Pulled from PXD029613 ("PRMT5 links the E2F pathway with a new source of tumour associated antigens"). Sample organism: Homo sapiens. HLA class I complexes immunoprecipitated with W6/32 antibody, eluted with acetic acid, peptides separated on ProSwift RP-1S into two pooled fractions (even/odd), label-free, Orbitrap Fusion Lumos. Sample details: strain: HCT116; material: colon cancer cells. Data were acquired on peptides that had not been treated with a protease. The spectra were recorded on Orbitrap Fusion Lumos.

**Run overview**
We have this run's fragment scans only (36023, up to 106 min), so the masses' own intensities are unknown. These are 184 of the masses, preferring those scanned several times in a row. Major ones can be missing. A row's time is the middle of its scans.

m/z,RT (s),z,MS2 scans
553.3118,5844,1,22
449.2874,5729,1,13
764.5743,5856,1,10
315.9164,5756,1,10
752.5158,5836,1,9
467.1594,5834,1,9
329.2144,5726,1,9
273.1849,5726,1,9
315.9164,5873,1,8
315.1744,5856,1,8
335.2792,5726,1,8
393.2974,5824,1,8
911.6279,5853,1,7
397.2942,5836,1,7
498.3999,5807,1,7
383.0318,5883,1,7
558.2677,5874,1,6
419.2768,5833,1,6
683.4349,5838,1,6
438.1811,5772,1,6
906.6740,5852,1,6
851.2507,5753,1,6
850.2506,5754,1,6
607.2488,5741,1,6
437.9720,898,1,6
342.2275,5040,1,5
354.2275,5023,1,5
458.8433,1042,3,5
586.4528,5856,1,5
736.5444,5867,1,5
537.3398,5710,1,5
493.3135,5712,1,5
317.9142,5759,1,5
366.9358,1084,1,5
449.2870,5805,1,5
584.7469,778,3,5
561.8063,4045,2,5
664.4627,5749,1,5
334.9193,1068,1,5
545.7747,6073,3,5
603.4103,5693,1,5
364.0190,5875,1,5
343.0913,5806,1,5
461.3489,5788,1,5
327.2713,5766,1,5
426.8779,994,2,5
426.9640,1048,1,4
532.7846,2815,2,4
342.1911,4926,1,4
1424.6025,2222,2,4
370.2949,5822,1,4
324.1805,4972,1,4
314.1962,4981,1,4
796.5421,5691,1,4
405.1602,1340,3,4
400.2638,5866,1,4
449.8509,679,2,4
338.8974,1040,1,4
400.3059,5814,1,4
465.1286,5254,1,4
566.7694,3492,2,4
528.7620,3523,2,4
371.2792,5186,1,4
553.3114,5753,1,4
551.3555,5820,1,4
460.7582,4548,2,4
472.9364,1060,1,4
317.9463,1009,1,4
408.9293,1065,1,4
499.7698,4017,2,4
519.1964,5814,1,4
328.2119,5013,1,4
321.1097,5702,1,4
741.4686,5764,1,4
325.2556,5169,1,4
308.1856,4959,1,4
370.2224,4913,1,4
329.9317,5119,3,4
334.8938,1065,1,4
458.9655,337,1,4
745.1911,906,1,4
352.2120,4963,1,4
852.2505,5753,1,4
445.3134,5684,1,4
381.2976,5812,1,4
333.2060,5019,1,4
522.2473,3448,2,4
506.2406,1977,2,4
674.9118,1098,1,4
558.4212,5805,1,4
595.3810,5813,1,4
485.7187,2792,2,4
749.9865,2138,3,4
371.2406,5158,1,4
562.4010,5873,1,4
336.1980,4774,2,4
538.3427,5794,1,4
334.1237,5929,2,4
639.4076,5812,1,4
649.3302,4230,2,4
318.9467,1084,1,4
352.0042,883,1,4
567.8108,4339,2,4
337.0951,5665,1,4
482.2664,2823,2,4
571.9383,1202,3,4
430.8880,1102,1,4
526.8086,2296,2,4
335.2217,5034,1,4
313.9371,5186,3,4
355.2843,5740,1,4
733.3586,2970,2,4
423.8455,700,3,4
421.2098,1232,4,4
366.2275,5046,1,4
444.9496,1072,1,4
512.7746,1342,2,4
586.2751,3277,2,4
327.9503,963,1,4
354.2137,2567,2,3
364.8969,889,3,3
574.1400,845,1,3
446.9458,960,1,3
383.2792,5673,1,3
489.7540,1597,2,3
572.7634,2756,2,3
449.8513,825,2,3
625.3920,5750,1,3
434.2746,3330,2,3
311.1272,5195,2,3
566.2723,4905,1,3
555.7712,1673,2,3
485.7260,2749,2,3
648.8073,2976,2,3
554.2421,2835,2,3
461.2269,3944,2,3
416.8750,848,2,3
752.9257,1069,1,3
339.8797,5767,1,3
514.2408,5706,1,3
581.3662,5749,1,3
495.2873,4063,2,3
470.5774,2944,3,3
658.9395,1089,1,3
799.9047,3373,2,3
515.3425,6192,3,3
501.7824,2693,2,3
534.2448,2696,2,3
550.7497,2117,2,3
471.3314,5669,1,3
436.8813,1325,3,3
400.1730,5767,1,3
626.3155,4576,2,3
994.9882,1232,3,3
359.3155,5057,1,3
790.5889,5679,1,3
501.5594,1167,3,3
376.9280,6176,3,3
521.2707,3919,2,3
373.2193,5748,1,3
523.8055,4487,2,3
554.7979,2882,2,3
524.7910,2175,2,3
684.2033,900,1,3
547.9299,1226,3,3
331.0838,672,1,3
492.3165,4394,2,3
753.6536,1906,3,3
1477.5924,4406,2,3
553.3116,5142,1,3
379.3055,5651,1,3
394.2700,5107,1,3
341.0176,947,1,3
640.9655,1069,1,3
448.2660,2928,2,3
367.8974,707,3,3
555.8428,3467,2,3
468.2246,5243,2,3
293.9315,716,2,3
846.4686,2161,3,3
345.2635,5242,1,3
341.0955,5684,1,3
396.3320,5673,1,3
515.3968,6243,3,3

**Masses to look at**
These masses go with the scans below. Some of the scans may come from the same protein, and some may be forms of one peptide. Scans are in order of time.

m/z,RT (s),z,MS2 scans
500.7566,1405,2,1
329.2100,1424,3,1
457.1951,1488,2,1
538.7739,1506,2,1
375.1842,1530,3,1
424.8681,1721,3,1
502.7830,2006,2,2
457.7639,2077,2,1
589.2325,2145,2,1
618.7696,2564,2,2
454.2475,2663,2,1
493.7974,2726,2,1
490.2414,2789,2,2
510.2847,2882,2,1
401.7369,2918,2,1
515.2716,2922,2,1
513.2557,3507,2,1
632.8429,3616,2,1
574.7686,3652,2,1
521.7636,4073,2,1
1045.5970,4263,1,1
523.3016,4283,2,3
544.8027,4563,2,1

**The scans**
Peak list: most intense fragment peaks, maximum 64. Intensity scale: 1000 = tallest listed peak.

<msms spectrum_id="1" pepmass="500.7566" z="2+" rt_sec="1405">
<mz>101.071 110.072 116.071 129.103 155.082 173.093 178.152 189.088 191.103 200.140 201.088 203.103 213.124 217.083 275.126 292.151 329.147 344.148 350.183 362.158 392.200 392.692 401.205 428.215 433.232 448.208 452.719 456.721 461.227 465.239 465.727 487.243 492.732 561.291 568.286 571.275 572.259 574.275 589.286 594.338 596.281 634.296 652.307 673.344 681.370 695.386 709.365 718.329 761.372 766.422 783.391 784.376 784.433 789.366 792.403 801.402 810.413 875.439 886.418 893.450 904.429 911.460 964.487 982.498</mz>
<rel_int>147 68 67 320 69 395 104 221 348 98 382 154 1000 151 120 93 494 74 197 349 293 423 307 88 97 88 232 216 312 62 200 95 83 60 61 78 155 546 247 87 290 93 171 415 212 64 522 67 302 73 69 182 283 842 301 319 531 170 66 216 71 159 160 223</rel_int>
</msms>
Possible peptides:
1. SEKNHLTTA [99%]
Source protein: Putative Polycomb group protein ASXL2 (ASXL2, Q76L83)
What each peak is: y(2) +TA = 191.103, y(3) +T = 292.151, y(7) = 784.433, b(2) +SE = 217.083, b(5) +KNH = 596.281, b(6) +L = 709.365, b(7) +T = 810.413, b(8) +T = 911.460, y(2)-18 = 173.093, y(7)-18 = 766.422, b(7)-18 = 792.403, b(8)-18 = 893.450, a(2) = 189.088, a(5) = 568.286, a(6) = 681.370, imm(H) = 110.072
Further peaks fit a co-eluting peptide: AEQVSHHPP, 2+, precursor 501.24. Ions: y(1) = 116.071, b(2) = 201.088, y(2) = 213.124, b(3) = 329.147, y(3) = 350.183, b(4) = 428.215, y(4) = 487.243, y(5) = 574.275, b(6) = 652.307, y(6) = 673.344, b(7) = 789.366, y(7) = 801.402, b(8) = 886.418

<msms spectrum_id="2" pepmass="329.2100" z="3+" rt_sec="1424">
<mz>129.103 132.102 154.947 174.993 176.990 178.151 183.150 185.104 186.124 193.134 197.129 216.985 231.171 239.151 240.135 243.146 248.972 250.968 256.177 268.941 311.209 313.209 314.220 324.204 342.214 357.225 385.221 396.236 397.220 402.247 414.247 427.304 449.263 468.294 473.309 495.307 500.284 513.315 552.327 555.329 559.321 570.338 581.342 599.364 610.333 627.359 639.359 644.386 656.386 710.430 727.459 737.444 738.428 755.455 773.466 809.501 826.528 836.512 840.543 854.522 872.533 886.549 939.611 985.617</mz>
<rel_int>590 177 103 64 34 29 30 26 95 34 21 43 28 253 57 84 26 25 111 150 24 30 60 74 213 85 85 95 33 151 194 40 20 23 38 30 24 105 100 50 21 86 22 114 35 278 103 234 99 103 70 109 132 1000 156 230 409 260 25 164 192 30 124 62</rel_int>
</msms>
Possible peptides:
1. VREKGGKVL [99%]
Source protein: Dual specificity protein phosphatase 5 (DUSP5, Q16690)
What each peak is: y(1) +L = 132.102, y(2) +V = 231.171, y(5) +GGK = 473.309, y(8) +REK = 886.549, b(2) +VR = 256.177, b(3) +E = 385.221, b(4) +K = 513.315, b(5) +G = 570.338, b(6) +G = 627.359, b(7) +K = 755.455, b(8) +V = 854.522, b(2)-17 = 239.151, b(4)-18 = 495.307, b(5)-18 = 552.327, b(6)-17 = 610.333, b(7)-18 = 737.444, b(7)-17 = 738.428, b(8)-18 = 836.512, a(3) = 357.225, a(6) = 599.364, a(7) = 727.459, a(8) = 826.528, precursor = 985.617, KG internal = 186.124, KGG internal = 243.146, GGKV internal = 342.214, REK-18 internal = 396.236, REK internal = 414.247

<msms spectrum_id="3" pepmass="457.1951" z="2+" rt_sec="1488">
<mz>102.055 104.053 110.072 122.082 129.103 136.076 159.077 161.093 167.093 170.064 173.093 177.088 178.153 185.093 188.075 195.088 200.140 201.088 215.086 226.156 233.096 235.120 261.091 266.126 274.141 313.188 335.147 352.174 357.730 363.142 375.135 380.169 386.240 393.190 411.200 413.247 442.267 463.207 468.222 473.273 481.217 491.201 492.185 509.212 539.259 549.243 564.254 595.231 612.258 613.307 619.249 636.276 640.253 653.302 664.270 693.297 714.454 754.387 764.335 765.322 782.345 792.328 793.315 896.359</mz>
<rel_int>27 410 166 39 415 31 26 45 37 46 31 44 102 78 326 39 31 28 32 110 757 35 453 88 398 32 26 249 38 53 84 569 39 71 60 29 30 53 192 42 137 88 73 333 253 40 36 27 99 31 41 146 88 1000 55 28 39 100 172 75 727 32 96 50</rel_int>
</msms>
Possible peptides:
1. MENAGHPSA [99%]
Source protein: Ran-binding protein 3 (RANBP3, Q9H6Z4)
What each peak is: y(2) +SA = 177.088, y(3) +P = 274.141, y(4) +H = 411.200, y(5) +G = 468.222, y(6) +A = 539.259, y(7) +N = 653.302, y(8) +E = 782.345, b(2) +ME = 261.091, b(3) +N = 375.135, b(6) +AGH = 640.253, y(2)-18 = 159.077, y(4)-18 = 393.190, y(7)-17 = 636.276, y(8)-18 = 764.335, y(8)-17 = 765.322, a(2) = 233.096, a(6) = 612.258, GH-28 internal = 167.093, PS internal = 185.093, GH internal = 195.088, HP internal = 235.120, AGH internal = 266.126, NAGH internal = 380.169, imm(E) = 102.055, imm(M) = 104.053, imm(H) = 110.072

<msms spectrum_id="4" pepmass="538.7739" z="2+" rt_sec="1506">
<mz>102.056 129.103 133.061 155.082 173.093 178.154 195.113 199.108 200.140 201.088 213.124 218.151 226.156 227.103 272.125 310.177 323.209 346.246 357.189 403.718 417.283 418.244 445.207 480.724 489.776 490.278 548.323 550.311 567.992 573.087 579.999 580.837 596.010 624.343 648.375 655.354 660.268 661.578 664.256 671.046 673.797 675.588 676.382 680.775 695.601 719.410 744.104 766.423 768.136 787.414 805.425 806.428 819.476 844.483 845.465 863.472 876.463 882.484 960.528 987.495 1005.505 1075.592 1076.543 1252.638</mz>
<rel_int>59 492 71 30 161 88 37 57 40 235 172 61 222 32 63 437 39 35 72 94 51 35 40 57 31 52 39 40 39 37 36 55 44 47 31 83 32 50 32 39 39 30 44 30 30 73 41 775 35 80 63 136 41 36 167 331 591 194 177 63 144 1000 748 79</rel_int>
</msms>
Possible peptides:
1. AEAEQMAKKA [99%]
Source protein: Flotillin-1 (FLOT1, O75955)
What each peak is: y(2) +KA = 218.151, y(3) +K = 346.246, y(4) +A = 417.283, y(5) +M = 548.323, y(6) +Q = 676.382, y(7) +E = 805.425, y(8) +A = 876.463, y(9) +E = 1005.505, b(2) +AE = 201.088, b(3) +A = 272.125, b(6) +EQM = 660.268, b(9) +AKK = 987.495, y(2)-18 = 200.140, y(7)-18 = 787.414, a(2) = 173.093, precursor = 1076.543, imm(E) = 102.056

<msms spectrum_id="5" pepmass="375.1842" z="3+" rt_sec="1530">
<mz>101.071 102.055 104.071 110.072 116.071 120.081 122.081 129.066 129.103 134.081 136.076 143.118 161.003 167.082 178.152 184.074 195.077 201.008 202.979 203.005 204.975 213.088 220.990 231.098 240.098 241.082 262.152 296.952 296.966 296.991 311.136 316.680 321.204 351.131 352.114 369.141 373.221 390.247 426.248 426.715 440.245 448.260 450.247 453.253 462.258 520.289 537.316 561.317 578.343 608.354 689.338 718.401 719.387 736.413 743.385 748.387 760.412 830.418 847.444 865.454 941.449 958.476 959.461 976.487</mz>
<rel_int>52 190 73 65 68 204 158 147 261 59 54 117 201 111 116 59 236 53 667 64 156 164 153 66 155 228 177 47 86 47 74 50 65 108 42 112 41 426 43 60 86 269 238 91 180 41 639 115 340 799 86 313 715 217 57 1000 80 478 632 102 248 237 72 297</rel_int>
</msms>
Possible peptides:
1. EEEQAFKRS [99%]
Source protein: Heterogeneous nuclear ribonucleoprotein K (HNRNPK, P61978)
What each peak is: y(2) +RS = 262.152, y(3) +K = 390.247, y(4) +F = 537.316, y(5) +A = 608.354, y(6) +Q = 736.413, y(7) +E = 865.454, y(3)-17 = 373.221, y(4)-17 = 520.289, y(6)-18 = 718.401, y(6)-17 = 719.387, y(7)-18 = 847.444, y(8)-18 = 976.487, b(2)-18 = 241.082, a(1) = 102.055, a(2) = 231.098, imm(Q) = 101.071, imm(F) = 120.081

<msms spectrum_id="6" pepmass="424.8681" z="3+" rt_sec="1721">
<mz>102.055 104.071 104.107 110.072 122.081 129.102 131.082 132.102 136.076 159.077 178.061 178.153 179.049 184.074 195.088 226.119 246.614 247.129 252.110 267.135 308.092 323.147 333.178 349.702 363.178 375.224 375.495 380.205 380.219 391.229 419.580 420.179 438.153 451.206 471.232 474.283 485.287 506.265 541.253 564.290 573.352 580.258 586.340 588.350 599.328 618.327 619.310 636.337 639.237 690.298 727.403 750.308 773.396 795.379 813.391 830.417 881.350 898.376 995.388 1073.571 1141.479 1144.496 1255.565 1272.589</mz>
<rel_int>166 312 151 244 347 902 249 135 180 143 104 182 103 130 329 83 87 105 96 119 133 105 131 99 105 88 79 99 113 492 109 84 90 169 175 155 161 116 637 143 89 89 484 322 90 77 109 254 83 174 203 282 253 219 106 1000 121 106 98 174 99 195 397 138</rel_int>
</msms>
Possible peptides:
1. KNHEEEMKDL [90%]
Source protein: Keratin, type I cytoskeletal 10 (KRT10, P13645) (or a close relative), a common contaminant
What each peak is: y(1) +L = 132.102, y(2) +D = 247.129, y(3) +K = 375.224, y(4) +M = 506.265, y(9) = 1144.496, b(3) +KNH = 380.205, b(7) = 898.376, b(2)-17 = 226.119, b(3)-17 = 363.178, b(4)-17(2+) = 246.614, b(6)-17 = 750.308, b(7)-17 = 881.350, precursor = 1272.589, imm(E) = 102.055, imm(H) = 110.072

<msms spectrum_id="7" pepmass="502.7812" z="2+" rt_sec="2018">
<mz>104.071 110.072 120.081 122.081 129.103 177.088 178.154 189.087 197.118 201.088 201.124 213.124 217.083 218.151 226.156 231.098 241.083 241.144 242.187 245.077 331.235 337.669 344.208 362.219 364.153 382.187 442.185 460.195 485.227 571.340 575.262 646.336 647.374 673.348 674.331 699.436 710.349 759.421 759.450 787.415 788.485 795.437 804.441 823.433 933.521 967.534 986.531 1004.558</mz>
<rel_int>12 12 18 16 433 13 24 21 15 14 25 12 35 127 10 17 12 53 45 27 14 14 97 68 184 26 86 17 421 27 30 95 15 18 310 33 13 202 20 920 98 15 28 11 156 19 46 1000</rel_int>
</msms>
Possible peptides:
1. SEMRAVIKA [95%]
Source protein: Protein polybromo-1 (PBRM1, Q86U86)
What each peak is: y(2) +KA = 218.151, y(3) +I = 331.235, y(7) = 788.485, b(2) +SE = 217.083, b(5) +MRA = 575.262, b(6) +V = 674.331, b(6)(2+) = 337.669, b(7) +I = 787.415, y(2)-17 = 201.124, a(2) = 189.087, a(6) = 646.336, a(7) = 759.421, precursor = 1004.558

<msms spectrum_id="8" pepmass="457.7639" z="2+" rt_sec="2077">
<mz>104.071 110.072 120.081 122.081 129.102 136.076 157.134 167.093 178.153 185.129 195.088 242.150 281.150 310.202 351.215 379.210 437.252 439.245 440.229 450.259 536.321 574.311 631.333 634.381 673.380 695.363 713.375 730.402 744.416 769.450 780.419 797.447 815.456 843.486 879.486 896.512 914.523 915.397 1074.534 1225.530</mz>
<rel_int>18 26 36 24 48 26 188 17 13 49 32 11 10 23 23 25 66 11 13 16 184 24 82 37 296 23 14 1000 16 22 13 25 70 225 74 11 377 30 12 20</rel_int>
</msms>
Possible peptides:
1. ALGHVRYV [99%]
Source protein: 1-acyl-sn-glycerol-3-phosphate acyltransferase epsilon (AGPAT5, Q9NUQ2)
What each peak is: y(2) +YV = 281.150, y(3) +R = 437.252, y(4) +V = 536.321, y(5) +H = 673.380, y(6) +G = 730.402, y(7) +L = 843.486, b(2) +AL = 185.129, b(3) +G = 242.150, b(4) +H = 379.210, b(6) +VR = 634.381, b(7) +Y = 797.447, y(6)-17 = 713.375, b(7)-17 = 780.419, a(2) = 157.134, a(4) = 351.215, a(7) = 769.450, precursor = 914.523, GH-28 internal = 167.093, GH internal = 195.088, GHVR internal = 450.259, imm(H) = 110.072, imm(Y) = 136.076

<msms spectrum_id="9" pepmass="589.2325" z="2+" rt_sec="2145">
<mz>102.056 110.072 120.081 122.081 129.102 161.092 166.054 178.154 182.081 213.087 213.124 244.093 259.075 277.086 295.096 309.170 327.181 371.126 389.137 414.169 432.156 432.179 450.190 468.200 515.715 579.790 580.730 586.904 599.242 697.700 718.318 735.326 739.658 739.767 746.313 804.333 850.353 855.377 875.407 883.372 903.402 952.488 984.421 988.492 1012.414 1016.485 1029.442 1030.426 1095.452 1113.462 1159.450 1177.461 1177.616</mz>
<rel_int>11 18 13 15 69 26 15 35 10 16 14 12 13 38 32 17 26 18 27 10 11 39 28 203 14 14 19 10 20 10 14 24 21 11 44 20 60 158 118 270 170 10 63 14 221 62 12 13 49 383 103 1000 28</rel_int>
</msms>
Possible peptides:
1. (-17.03)-QTDDRFHEM(+15.99) [99%]
Source protein: E3 ubiquitin-protein ligase TRAF7 (TRAF7, Q6Q0C0)
What each peak is: y(1) +M(+15.99) = 166.054, y(2) +E = 295.096, y(3) +H = 432.156, y(5) +RF = 735.326, y(6) +D = 850.353, b(2) +(-17.03)-QT = 213.087, b(5) +DDR = 599.242, b(6) +F = 746.313, b(7) +H = 883.372, b(8) +E = 1012.414, y(2)-18 = 277.086, a(6) = 718.318, a(7) = 855.377, a(8) = 984.421, precursor = 1177.461, imm(E) = 102.056, imm(H) = 110.072, imm(F) = 120.081

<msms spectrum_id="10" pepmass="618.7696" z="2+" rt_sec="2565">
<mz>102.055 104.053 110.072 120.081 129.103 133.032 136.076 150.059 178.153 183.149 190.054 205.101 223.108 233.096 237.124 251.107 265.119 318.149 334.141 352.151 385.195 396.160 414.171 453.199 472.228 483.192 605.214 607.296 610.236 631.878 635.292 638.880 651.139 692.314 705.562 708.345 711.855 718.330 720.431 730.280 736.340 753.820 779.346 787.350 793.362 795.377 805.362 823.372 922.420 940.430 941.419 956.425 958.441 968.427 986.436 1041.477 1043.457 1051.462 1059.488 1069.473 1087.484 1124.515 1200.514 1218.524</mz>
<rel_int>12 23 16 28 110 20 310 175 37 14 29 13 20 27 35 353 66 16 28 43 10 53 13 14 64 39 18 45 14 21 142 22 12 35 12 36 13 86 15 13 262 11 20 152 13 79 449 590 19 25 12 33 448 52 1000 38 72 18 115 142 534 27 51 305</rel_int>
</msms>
Possible peptides:
1. RNNSYTSYTM [99%]
Source protein: Sodium-dependent phosphate transporter 1 (SLC20A1, Q8WUM9)
What each peak is: y(1) +M = 150.059, y(2) +T = 251.107, y(3) +Y = 414.171, b(3) +RNN = 385.195, b(4) +S = 472.228, b(5) +Y = 635.292, b(5)(2+) = 318.149, b(6) +T = 736.340, b(7) +S = 823.372, b(8) +Y = 986.436, b(9) +T = 1087.484, y(2)-18 = 233.096, y(3)-18 = 396.160, y(4)-18 = 483.192, b(6)-18 = 718.330, b(7)-18 = 805.362, b(8)-18 = 968.427, b(9)-18 = 1069.473, a(5) = 607.296, a(6) = 708.345, a(7) = 795.377, a(8) = 958.441, a(9) = 1059.488, YT-28 internal = 237.124, YT internal = 265.119, SYT-18 internal = 334.141, SYT internal = 352.151, TSYT internal = 453.199, imm(M) = 104.053, imm(Y) = 136.076

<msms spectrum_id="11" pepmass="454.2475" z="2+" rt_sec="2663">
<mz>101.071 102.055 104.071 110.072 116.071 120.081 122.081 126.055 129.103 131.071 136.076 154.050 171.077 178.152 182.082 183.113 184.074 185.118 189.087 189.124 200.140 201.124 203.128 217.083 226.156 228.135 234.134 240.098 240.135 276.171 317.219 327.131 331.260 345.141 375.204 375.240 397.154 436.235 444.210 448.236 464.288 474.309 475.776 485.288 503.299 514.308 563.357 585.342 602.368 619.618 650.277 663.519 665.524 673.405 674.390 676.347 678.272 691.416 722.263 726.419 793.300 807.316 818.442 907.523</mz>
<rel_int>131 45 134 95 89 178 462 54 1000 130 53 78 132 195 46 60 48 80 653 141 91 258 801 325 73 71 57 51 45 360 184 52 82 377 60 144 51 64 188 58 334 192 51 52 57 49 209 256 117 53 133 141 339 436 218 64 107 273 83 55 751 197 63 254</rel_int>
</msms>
Possible peptides:
1. SEQVFKVA [99%]
Source protein: Flotillin-1 (FLOT1, O75955)
What each peak is: y(2) +VA = 189.124, y(3) +K = 317.219, y(4) +F = 464.288, y(5) +V = 563.357, y(6) +Q = 691.416, b(2) +SE = 217.083, b(3) +Q = 345.141, b(4) +V = 444.210, b(7) +FKV = 818.442, y(6)-17 = 674.390, b(3)-18 = 327.131, a(2) = 189.087, QVF internal = 375.204, VFK internal = 375.240, VFKV internal = 474.309, QVFK internal = 503.299, imm(Q) = 101.071, imm(E) = 102.055, imm(F) = 120.081

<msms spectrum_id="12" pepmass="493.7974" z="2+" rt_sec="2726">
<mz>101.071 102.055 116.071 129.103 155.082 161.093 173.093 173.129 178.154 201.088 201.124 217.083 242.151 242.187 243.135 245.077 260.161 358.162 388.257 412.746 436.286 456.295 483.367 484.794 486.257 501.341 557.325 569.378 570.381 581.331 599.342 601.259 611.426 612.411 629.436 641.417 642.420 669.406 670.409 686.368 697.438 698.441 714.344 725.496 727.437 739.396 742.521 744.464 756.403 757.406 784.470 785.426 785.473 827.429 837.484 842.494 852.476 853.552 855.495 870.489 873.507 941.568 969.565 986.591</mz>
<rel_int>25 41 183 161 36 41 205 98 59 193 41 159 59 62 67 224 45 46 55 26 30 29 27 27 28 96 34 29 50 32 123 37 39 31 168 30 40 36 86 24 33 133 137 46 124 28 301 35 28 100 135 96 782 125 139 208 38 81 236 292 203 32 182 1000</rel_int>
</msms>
Possible peptides:
1. DELKLKQL [90%]
Source protein: Tyrosine-protein kinase Fer (FER, P16591)
What each peak is: y(2) +QL = 260.161, y(3) +K = 388.257, y(4) +L = 501.341, y(5) +K = 629.436, y(6) +L = 742.521, y(7)(2+) +E = 436.286, b(2) +DE = 245.077, b(3) +L = 358.162, b(4) +K = 486.257, b(5) +L = 599.342, b(6) +K = 727.437, b(7) +Q = 855.495, y(2)-18 = 242.151, y(2)-17 = 243.135, y(5)-17 = 612.411, y(6)-17 = 725.496, y(7)-18 = 853.552, b(5)-18 = 581.331, b(7)-18 = 837.484, a(2) = 217.083, precursor-18(2+) = 484.794, precursor = 986.591, LKLK internal = 483.367, imm(Q) = 101.071, imm(E) = 102.055

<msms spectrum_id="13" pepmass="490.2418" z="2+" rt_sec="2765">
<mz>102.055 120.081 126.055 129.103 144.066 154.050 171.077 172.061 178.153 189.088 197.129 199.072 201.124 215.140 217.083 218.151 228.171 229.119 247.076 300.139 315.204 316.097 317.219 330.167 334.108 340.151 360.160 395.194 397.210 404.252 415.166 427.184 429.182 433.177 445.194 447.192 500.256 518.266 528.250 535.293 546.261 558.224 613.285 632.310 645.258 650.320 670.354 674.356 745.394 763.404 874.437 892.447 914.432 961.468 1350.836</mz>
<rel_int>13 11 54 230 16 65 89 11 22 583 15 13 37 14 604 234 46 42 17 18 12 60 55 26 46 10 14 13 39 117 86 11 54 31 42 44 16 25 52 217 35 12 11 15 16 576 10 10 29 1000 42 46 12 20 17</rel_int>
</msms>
Possible peptides:
1. SEIDMSVKA [99%]
Source protein: Sodium-dependent phosphate transporter 1 (SLC20A1, Q8WUM9)
What each peak is: y(2) +KA = 218.151, y(3) +V = 317.219, y(4) +S = 404.252, y(5) +M = 535.293, y(6) +D = 650.320, y(7) +I = 763.404, y(8) +E = 892.447, b(2) +SE = 217.083, b(3) +I = 330.167, b(4) +D = 445.194, y(2)-17 = 201.124, y(5)-17 = 518.266, y(6)-18 = 632.310, y(7)-18 = 745.394, y(8)-18 = 874.437, b(2)-18 = 199.072, b(4)-18 = 427.184, b(5)-18 = 558.224, b(6)-18 = 645.258, a(2) = 189.088, VK internal = 228.171, ID internal = 229.119, DM internal = 247.076, SVK internal = 315.204, DMS-18 internal = 316.097, DMS internal = 334.108, IDM internal = 360.160, DMSV internal = 433.177, IDMS internal = 447.192, imm(E) = 102.055

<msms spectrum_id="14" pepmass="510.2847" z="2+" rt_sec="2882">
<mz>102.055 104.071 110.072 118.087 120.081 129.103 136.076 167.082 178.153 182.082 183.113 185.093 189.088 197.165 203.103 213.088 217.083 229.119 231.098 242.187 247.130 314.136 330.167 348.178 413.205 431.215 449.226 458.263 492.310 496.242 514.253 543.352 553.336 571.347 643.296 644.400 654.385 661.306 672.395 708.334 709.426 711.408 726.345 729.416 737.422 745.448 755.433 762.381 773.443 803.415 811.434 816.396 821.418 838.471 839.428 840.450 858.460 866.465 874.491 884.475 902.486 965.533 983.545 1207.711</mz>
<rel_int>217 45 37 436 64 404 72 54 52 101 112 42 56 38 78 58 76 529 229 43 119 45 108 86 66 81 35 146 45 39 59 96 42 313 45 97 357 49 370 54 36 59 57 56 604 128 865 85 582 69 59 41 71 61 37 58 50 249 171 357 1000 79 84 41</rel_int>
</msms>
Possible peptides:
1. KISELTTEV [99%]
Source protein: Intraflagellar transport protein 74 homolog (IFT74, Q96LB3)
What each peak is: y(1) +V = 118.087, y(2) +E = 247.130, y(3) +T = 348.178, y(4) +T = 449.226, b(2) +KI = 242.187, b(4) +SE = 458.263, b(5) +L = 571.347, b(6) +T = 672.395, b(7) +T = 773.443, b(8) +E = 902.486, y(2)-18 = 229.119, y(3)-18 = 330.167, y(4)-18 = 431.215, b(5)-18 = 553.336, b(6)-18 = 654.385, b(7)-18 = 755.433, b(8)-18 = 884.475, a(5) = 543.352, a(6) = 644.400, a(7) = 745.448, a(8) = 874.491, TT-18 internal = 185.093, SE-28 internal = 189.088, TT internal = 203.103, TE-18 internal = 213.088, SE internal = 217.083, TE internal = 231.098, imm(E) = 102.055

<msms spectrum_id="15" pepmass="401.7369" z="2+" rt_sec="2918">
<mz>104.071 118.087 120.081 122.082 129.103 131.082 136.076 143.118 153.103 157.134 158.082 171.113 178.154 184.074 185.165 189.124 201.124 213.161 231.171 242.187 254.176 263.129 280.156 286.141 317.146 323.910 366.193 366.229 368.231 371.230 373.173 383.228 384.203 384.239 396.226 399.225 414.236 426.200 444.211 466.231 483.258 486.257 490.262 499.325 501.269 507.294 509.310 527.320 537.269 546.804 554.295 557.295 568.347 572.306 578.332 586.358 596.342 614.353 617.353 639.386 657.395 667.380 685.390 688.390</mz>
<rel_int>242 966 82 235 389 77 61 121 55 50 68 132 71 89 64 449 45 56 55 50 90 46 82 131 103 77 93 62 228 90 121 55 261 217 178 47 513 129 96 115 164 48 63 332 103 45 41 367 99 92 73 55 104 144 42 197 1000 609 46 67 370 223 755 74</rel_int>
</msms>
Possible peptides:
1. KLGDISAV [95%]
2. KLEGVSAV [5%]
More than one sequence is compatible with the scan.
Source protein: Pleckstrin homology domain-containing family M member 2 (PLEKHM2, Q8IWE5)
What each peak is for the leading candidate: y(1) +V = 118.087, y(2) +A = 189.124, b(2) +KL = 242.187, b(4) +GD = 414.236, b(5) +I = 527.320, b(6) +S = 614.353, b(7) +A = 685.390, y(2)-18 = 171.113, y(4)-18 = 371.230, y(5)-18 = 486.257, b(4)-18 = 396.226, b(5)-18 = 509.310, b(6)-18 = 596.342, b(7)-18 = 667.380, a(5) = 499.325, a(6) = 586.358, a(7) = 657.395, IS internal = 201.124, LGD internal = 286.141, GDIS internal = 373.173, LGDI internal = 399.225

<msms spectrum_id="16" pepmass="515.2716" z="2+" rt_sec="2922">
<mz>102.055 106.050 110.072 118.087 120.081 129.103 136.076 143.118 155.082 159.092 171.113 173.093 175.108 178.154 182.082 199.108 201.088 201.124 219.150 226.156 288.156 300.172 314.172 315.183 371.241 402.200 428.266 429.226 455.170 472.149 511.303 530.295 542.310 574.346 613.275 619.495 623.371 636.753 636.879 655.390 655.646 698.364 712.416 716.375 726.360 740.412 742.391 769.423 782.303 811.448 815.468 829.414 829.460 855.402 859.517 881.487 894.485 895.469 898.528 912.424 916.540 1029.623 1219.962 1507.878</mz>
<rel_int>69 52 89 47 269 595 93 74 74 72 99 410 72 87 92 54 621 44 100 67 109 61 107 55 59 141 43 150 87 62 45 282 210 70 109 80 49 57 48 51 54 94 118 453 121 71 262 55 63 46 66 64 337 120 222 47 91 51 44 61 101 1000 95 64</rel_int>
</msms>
Possible peptides:
1. AELWKNPTA [99%]
Source protein: Ubiquitin-conjugating enzyme E2 C (UBE2C, O00762)
What each peak is: y(3) +PTA = 288.156, y(4) +N = 402.200, y(5) +K = 530.295, y(6) +W = 716.375, y(7) +L = 829.460, b(2) +AE = 201.088, b(3) +L = 314.172, b(6) +WKN = 742.391, y(6)-18 = 698.364, y(7)-18 = 811.448, a(2) = 173.093, LWK internal = 428.266, WKN internal = 429.226, LWKN internal = 542.310, imm(E) = 102.055, imm(W) = 159.092

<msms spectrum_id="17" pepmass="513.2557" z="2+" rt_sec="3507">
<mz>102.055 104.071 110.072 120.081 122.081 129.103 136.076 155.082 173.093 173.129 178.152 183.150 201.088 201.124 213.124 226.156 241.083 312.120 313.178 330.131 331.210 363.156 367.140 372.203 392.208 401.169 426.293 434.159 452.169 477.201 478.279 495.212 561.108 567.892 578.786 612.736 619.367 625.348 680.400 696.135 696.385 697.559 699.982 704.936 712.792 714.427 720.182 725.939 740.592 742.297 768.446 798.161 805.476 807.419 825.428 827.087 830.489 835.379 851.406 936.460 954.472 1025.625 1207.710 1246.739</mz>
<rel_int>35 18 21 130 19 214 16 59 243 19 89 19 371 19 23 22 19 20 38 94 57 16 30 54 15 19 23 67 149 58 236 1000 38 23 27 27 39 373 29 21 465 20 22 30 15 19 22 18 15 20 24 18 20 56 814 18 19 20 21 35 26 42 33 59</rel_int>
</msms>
Possible peptides:
1. AEEAFFRGV [99%]
Source protein: Furin (FURIN, P09958)
What each peak is: y(3) +RGV = 331.210, y(4) +F = 478.279, y(5) +F = 625.348, y(5)(2+) = 313.178, y(6) +A = 696.385, y(7) +E = 825.428, y(8) +E = 954.472, b(2) +AE = 201.088, b(3) +E = 330.131, b(4) +A = 401.169, b(7) +FFR = 851.406, y(7)-18 = 807.419, y(8)-18 = 936.460, b(3)-18 = 312.120, a(2) = 173.093, EEAF internal = 477.201, imm(E) = 102.055, imm(F) = 120.081

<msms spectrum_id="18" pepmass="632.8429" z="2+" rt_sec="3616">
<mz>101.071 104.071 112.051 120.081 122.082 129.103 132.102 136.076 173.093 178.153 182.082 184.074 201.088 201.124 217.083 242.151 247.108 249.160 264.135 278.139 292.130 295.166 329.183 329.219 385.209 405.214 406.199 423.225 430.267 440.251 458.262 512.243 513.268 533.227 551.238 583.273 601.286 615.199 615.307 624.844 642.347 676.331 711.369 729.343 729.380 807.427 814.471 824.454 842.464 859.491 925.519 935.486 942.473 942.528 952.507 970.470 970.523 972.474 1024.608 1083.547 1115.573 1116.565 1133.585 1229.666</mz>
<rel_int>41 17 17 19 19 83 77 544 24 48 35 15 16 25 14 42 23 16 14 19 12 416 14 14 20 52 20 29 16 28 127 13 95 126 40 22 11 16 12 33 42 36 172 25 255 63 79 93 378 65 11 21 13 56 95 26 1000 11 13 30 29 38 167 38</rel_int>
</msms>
Possible peptides:
1. KLSEPSSLQYL [99%]
Source protein: 3-hydroxy-3-methylglutaryl-coenzyme A reductase (HMGCR, P04035)
What each peak is: y(1) +L = 132.102, y(2) +Y = 295.166, y(3) +Q = 423.225, y(7) = 807.427, b(3) +KLS = 329.219, b(4) +E = 458.262, b(6) +PS = 642.347, b(7) +S = 729.380, b(8) +L = 842.464, b(9) +Q = 970.523, b(10) +Y = 1133.585, y(3)-18 = 405.214, y(3)-17 = 406.199, b(4)-18 = 440.251, b(7)-18 = 711.369, b(8)-18 = 824.454, b(9)-18 = 952.507, b(10)-18 = 1115.573, b(10)-17 = 1116.565, a(4) = 430.267, a(8) = 814.471, a(9) = 942.528, LS internal = 201.124, SE internal = 217.083, LQ internal = 242.151, QY-28 internal = 264.135, QY internal = 292.130, SLQ internal = 329.183, PSSL internal = 385.209, PSSLQ internal = 513.268, PSSLQY internal = 676.331, imm(Q) = 101.071, imm(Y) = 136.076

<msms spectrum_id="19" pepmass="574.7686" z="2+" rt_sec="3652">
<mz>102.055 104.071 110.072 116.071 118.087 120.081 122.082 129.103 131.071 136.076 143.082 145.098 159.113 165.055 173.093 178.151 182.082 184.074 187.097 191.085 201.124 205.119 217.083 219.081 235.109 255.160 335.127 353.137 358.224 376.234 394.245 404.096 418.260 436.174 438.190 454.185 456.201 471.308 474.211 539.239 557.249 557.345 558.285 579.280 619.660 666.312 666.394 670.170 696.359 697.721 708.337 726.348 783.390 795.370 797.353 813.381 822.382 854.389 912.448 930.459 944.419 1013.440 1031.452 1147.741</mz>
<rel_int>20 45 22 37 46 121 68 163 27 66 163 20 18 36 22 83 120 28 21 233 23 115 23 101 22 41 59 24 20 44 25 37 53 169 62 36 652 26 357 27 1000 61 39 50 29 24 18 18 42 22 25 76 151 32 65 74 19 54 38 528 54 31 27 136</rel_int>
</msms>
Possible peptides:
1. SMFSKSEFSV [99%]
Source protein: Sorting nexin-2 (SNX2, O60749)
What each peak is: y(1) +V = 118.087, y(2) +S = 205.119, y(6) = 696.359, y(7) +S = 783.390, y(8) +F = 930.459, b(2) +SM = 219.081, b(7) = 797.353, b(8) +F = 944.419, b(9) +S = 1031.452, y(8)-18 = 912.448, b(9)-18 = 1013.440, a(2) = 191.085, imm(E) = 102.055, imm(F) = 120.081

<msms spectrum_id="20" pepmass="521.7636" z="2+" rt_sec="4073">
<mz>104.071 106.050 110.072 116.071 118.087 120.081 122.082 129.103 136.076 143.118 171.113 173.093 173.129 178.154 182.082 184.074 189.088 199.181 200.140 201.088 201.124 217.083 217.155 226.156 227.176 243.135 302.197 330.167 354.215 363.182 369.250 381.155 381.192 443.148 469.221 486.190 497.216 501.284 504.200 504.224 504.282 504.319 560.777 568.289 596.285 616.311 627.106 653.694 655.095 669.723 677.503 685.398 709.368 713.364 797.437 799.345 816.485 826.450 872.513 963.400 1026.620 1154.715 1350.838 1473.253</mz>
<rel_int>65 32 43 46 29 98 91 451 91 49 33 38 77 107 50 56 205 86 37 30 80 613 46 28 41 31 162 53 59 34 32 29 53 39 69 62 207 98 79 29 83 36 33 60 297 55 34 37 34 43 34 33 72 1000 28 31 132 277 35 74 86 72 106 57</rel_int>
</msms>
Possible peptides:
1. SELPDFHVV [99%]
Source protein: Extracellular matrix organizing protein FRAS1 (FRAS1, Q86XX4)
What each peak is: y(1) +V = 118.087, y(2) +V = 217.155, y(3) +H = 354.215, y(4) +F = 501.284, y(5) +D = 616.311, y(6) +P = 713.364, y(7) +L = 826.450, b(2) +SE = 217.083, b(3) +L = 330.167, a(2) = 189.088, EL internal = 243.135, PDFH internal = 497.216, PDFHV internal = 596.285, imm(H) = 110.072, imm(F) = 120.081

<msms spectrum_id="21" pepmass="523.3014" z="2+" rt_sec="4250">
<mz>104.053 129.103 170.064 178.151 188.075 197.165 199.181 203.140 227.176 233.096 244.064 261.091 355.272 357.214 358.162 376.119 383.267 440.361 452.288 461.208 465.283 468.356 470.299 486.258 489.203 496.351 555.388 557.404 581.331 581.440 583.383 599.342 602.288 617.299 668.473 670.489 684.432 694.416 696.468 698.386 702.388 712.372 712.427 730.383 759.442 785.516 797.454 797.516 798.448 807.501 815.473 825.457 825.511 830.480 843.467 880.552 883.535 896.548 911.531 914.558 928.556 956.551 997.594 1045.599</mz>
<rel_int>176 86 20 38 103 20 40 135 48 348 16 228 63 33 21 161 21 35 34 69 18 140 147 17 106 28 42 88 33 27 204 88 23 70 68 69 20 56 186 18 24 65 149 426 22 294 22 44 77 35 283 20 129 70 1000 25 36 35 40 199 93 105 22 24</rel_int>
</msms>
Possible peptides:
1. MEDIKILIA [99%]
Source protein: Hypoxia-inducible factor 1-alpha (HIF1A, Q16665)
What each peak is: y(2) +IA = 203.140, y(5) +KIL = 557.404, y(6) +I = 670.489, y(7) +D = 785.516, y(8) +E = 914.558, b(2) +ME = 261.091, b(3) +D = 376.119, b(4) +I = 489.203, b(5) +K = 617.299, b(6) +I = 730.383, b(7) +L = 843.467, b(8) +I = 956.551, y(8)-18 = 896.548, b(6)-18 = 712.372, b(7)-18 = 825.457, a(2) = 233.096, a(4) = 461.208, a(6) = 702.388, a(7) = 815.473, a(8) = 928.556, precursor = 1045.599, IL-28 internal = 199.181, IL internal = 227.176, IKI internal = 355.272, DIK internal = 357.214, EDI internal = 358.162, IKIL internal = 468.356, DIKI internal = 470.299, EDIK internal = 486.258, imm(M) = 104.053

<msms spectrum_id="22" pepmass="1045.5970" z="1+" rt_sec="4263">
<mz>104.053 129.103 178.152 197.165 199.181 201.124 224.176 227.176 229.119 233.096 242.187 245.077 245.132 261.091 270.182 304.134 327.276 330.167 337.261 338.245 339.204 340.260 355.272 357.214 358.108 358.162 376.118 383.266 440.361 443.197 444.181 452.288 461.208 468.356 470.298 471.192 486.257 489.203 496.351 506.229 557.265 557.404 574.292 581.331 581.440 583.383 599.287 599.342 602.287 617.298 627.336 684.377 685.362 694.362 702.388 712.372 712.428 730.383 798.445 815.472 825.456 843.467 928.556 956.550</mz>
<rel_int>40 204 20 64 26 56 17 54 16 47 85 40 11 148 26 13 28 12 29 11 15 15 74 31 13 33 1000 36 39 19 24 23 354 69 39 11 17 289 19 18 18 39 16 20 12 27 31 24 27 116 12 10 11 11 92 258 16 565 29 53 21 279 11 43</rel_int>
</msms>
Same neutral mass as scan 21, at another charge and at about the same time. Shared peaks include that scan's b(2), b(3), b(4), b(5), b(6), b(7), b(8) and y(5).
Possible peptides:
1. MEDIKILIA [99%]
Source protein: Hypoxia-inducible factor 1-alpha (HIF1A, Q16665)
What each peak is: y(5) = 557.404, b(2) +ME = 261.091, b(3) +D = 376.118, b(4) +I = 489.203, b(5) +K = 617.298, b(6) +I = 730.383, b(7) +L = 843.467, b(8) +I = 956.550, b(4)-18 = 471.192, b(5)-18 = 599.287, b(6)-18 = 712.372, b(7)-18 = 825.456, a(2) = 233.096, a(4) = 461.208, a(6) = 702.388, a(7) = 815.472, a(8) = 928.556, IL-28 internal = 199.181, DI-28 internal = 201.124, IL internal = 227.176, DI internal = 229.119, IK internal = 242.187, ED internal = 245.077, ILI internal = 340.260, IKI internal = 355.272, DIK internal = 357.214, EDI internal = 358.162, IKIL internal = 468.356, DIKI internal = 470.298, EDIK internal = 486.257, imm(M) = 104.053

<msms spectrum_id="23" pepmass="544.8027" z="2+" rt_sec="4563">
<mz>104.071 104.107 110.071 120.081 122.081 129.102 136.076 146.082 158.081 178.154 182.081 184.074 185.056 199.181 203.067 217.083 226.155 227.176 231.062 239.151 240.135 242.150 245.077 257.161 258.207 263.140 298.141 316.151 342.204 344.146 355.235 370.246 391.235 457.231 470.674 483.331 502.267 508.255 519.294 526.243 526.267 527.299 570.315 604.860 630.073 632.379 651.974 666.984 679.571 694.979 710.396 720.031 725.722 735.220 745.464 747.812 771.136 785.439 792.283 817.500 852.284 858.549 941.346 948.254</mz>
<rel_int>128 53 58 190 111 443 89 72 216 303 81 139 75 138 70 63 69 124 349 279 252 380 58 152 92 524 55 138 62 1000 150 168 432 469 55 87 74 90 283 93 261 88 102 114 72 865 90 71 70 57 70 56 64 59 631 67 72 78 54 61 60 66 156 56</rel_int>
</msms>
Possible peptides:
1. DDLLLQKPF [99%]
Source protein: Protein FRA10AC1 (FRA10AC1, Q70Z53)
What each peak is: y(2) +PF = 263.140, y(3) +K = 391.235, y(4) +Q = 519.294, y(5) +L = 632.379, y(6) +L = 745.464, y(7) +L = 858.549, b(2) +DD = 231.062, b(3) +L = 344.146, b(4) +L = 457.231, b(5) +L = 570.315, y(4)-17 = 502.267, a(2) = 203.067, a(3) = 316.151, LL-28 internal = 199.181, KP internal = 226.155, LL internal = 227.176, LQ internal = 242.150, QK internal = 257.161, DLL internal = 342.204, LLQ internal = 355.235, LQK internal = 370.246, LLQK internal = 483.331, imm(F) = 120.081

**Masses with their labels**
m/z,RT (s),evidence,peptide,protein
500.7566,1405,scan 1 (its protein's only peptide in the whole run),SEKNHLTTA,ASXL2 (rests on one peptide)
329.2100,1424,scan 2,VREKGGKVL,DUSP5
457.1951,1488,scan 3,MENAGHPSA,RANBP3
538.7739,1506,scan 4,AEAEQMAKKA,FLOT1
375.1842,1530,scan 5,EEEQAFKRS,HNRNPK
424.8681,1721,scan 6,KNHEEEMKDL,"KRT10 (or a close relative), a contaminant"
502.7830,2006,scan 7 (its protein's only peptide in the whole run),SEMRAVIKA,PBRM1 (rests on one peptide)
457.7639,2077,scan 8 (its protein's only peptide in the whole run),ALGHVRYV,AGPAT5 (rests on one peptide)
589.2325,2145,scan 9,(-17.03)-QTDDRFHEM(+15.99),TRAF7
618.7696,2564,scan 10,RNNSYTSYTM,SLC20A1
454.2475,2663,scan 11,SEQVFKVA,FLOT1
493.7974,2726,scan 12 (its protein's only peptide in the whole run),DELKLKQL,FER (rests on one peptide)
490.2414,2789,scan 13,SEIDMSVKA,SLC20A1
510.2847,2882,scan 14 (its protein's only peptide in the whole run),KISELTTEV,IFT74 (rests on one peptide)
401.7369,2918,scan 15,KLGDISAV,PLEKHM2
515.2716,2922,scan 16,AELWKNPTA,UBE2C
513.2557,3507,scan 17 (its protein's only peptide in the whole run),AEEAFFRGV,FURIN (rests on one peptide)
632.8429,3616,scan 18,KLSEPSSLQYL,HMGCR
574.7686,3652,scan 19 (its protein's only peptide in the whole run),SMFSKSEFSV,SNX2 (rests on one peptide)
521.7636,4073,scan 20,SELPDFHVV,FRAS1
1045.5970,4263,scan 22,MEDIKILIA,HIF1A
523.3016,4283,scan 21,MEDIKILIA,HIF1A
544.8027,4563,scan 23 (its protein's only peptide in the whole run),DDLLLQKPF,FRA10AC1 (rests on one peptide)

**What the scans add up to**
- Scans 4 and 11: 2 peptides of Flotillin-1 (FLOT1, O75955). These scans cover residues 128-135 and 333-342 of its 427 residues.
- Scans 10 and 13: 2 peptides of Sodium-dependent phosphate transporter 1 (SLC20A1, Q8WUM9). These scans cover residues 414-423 and 478-486 of its 679 residues.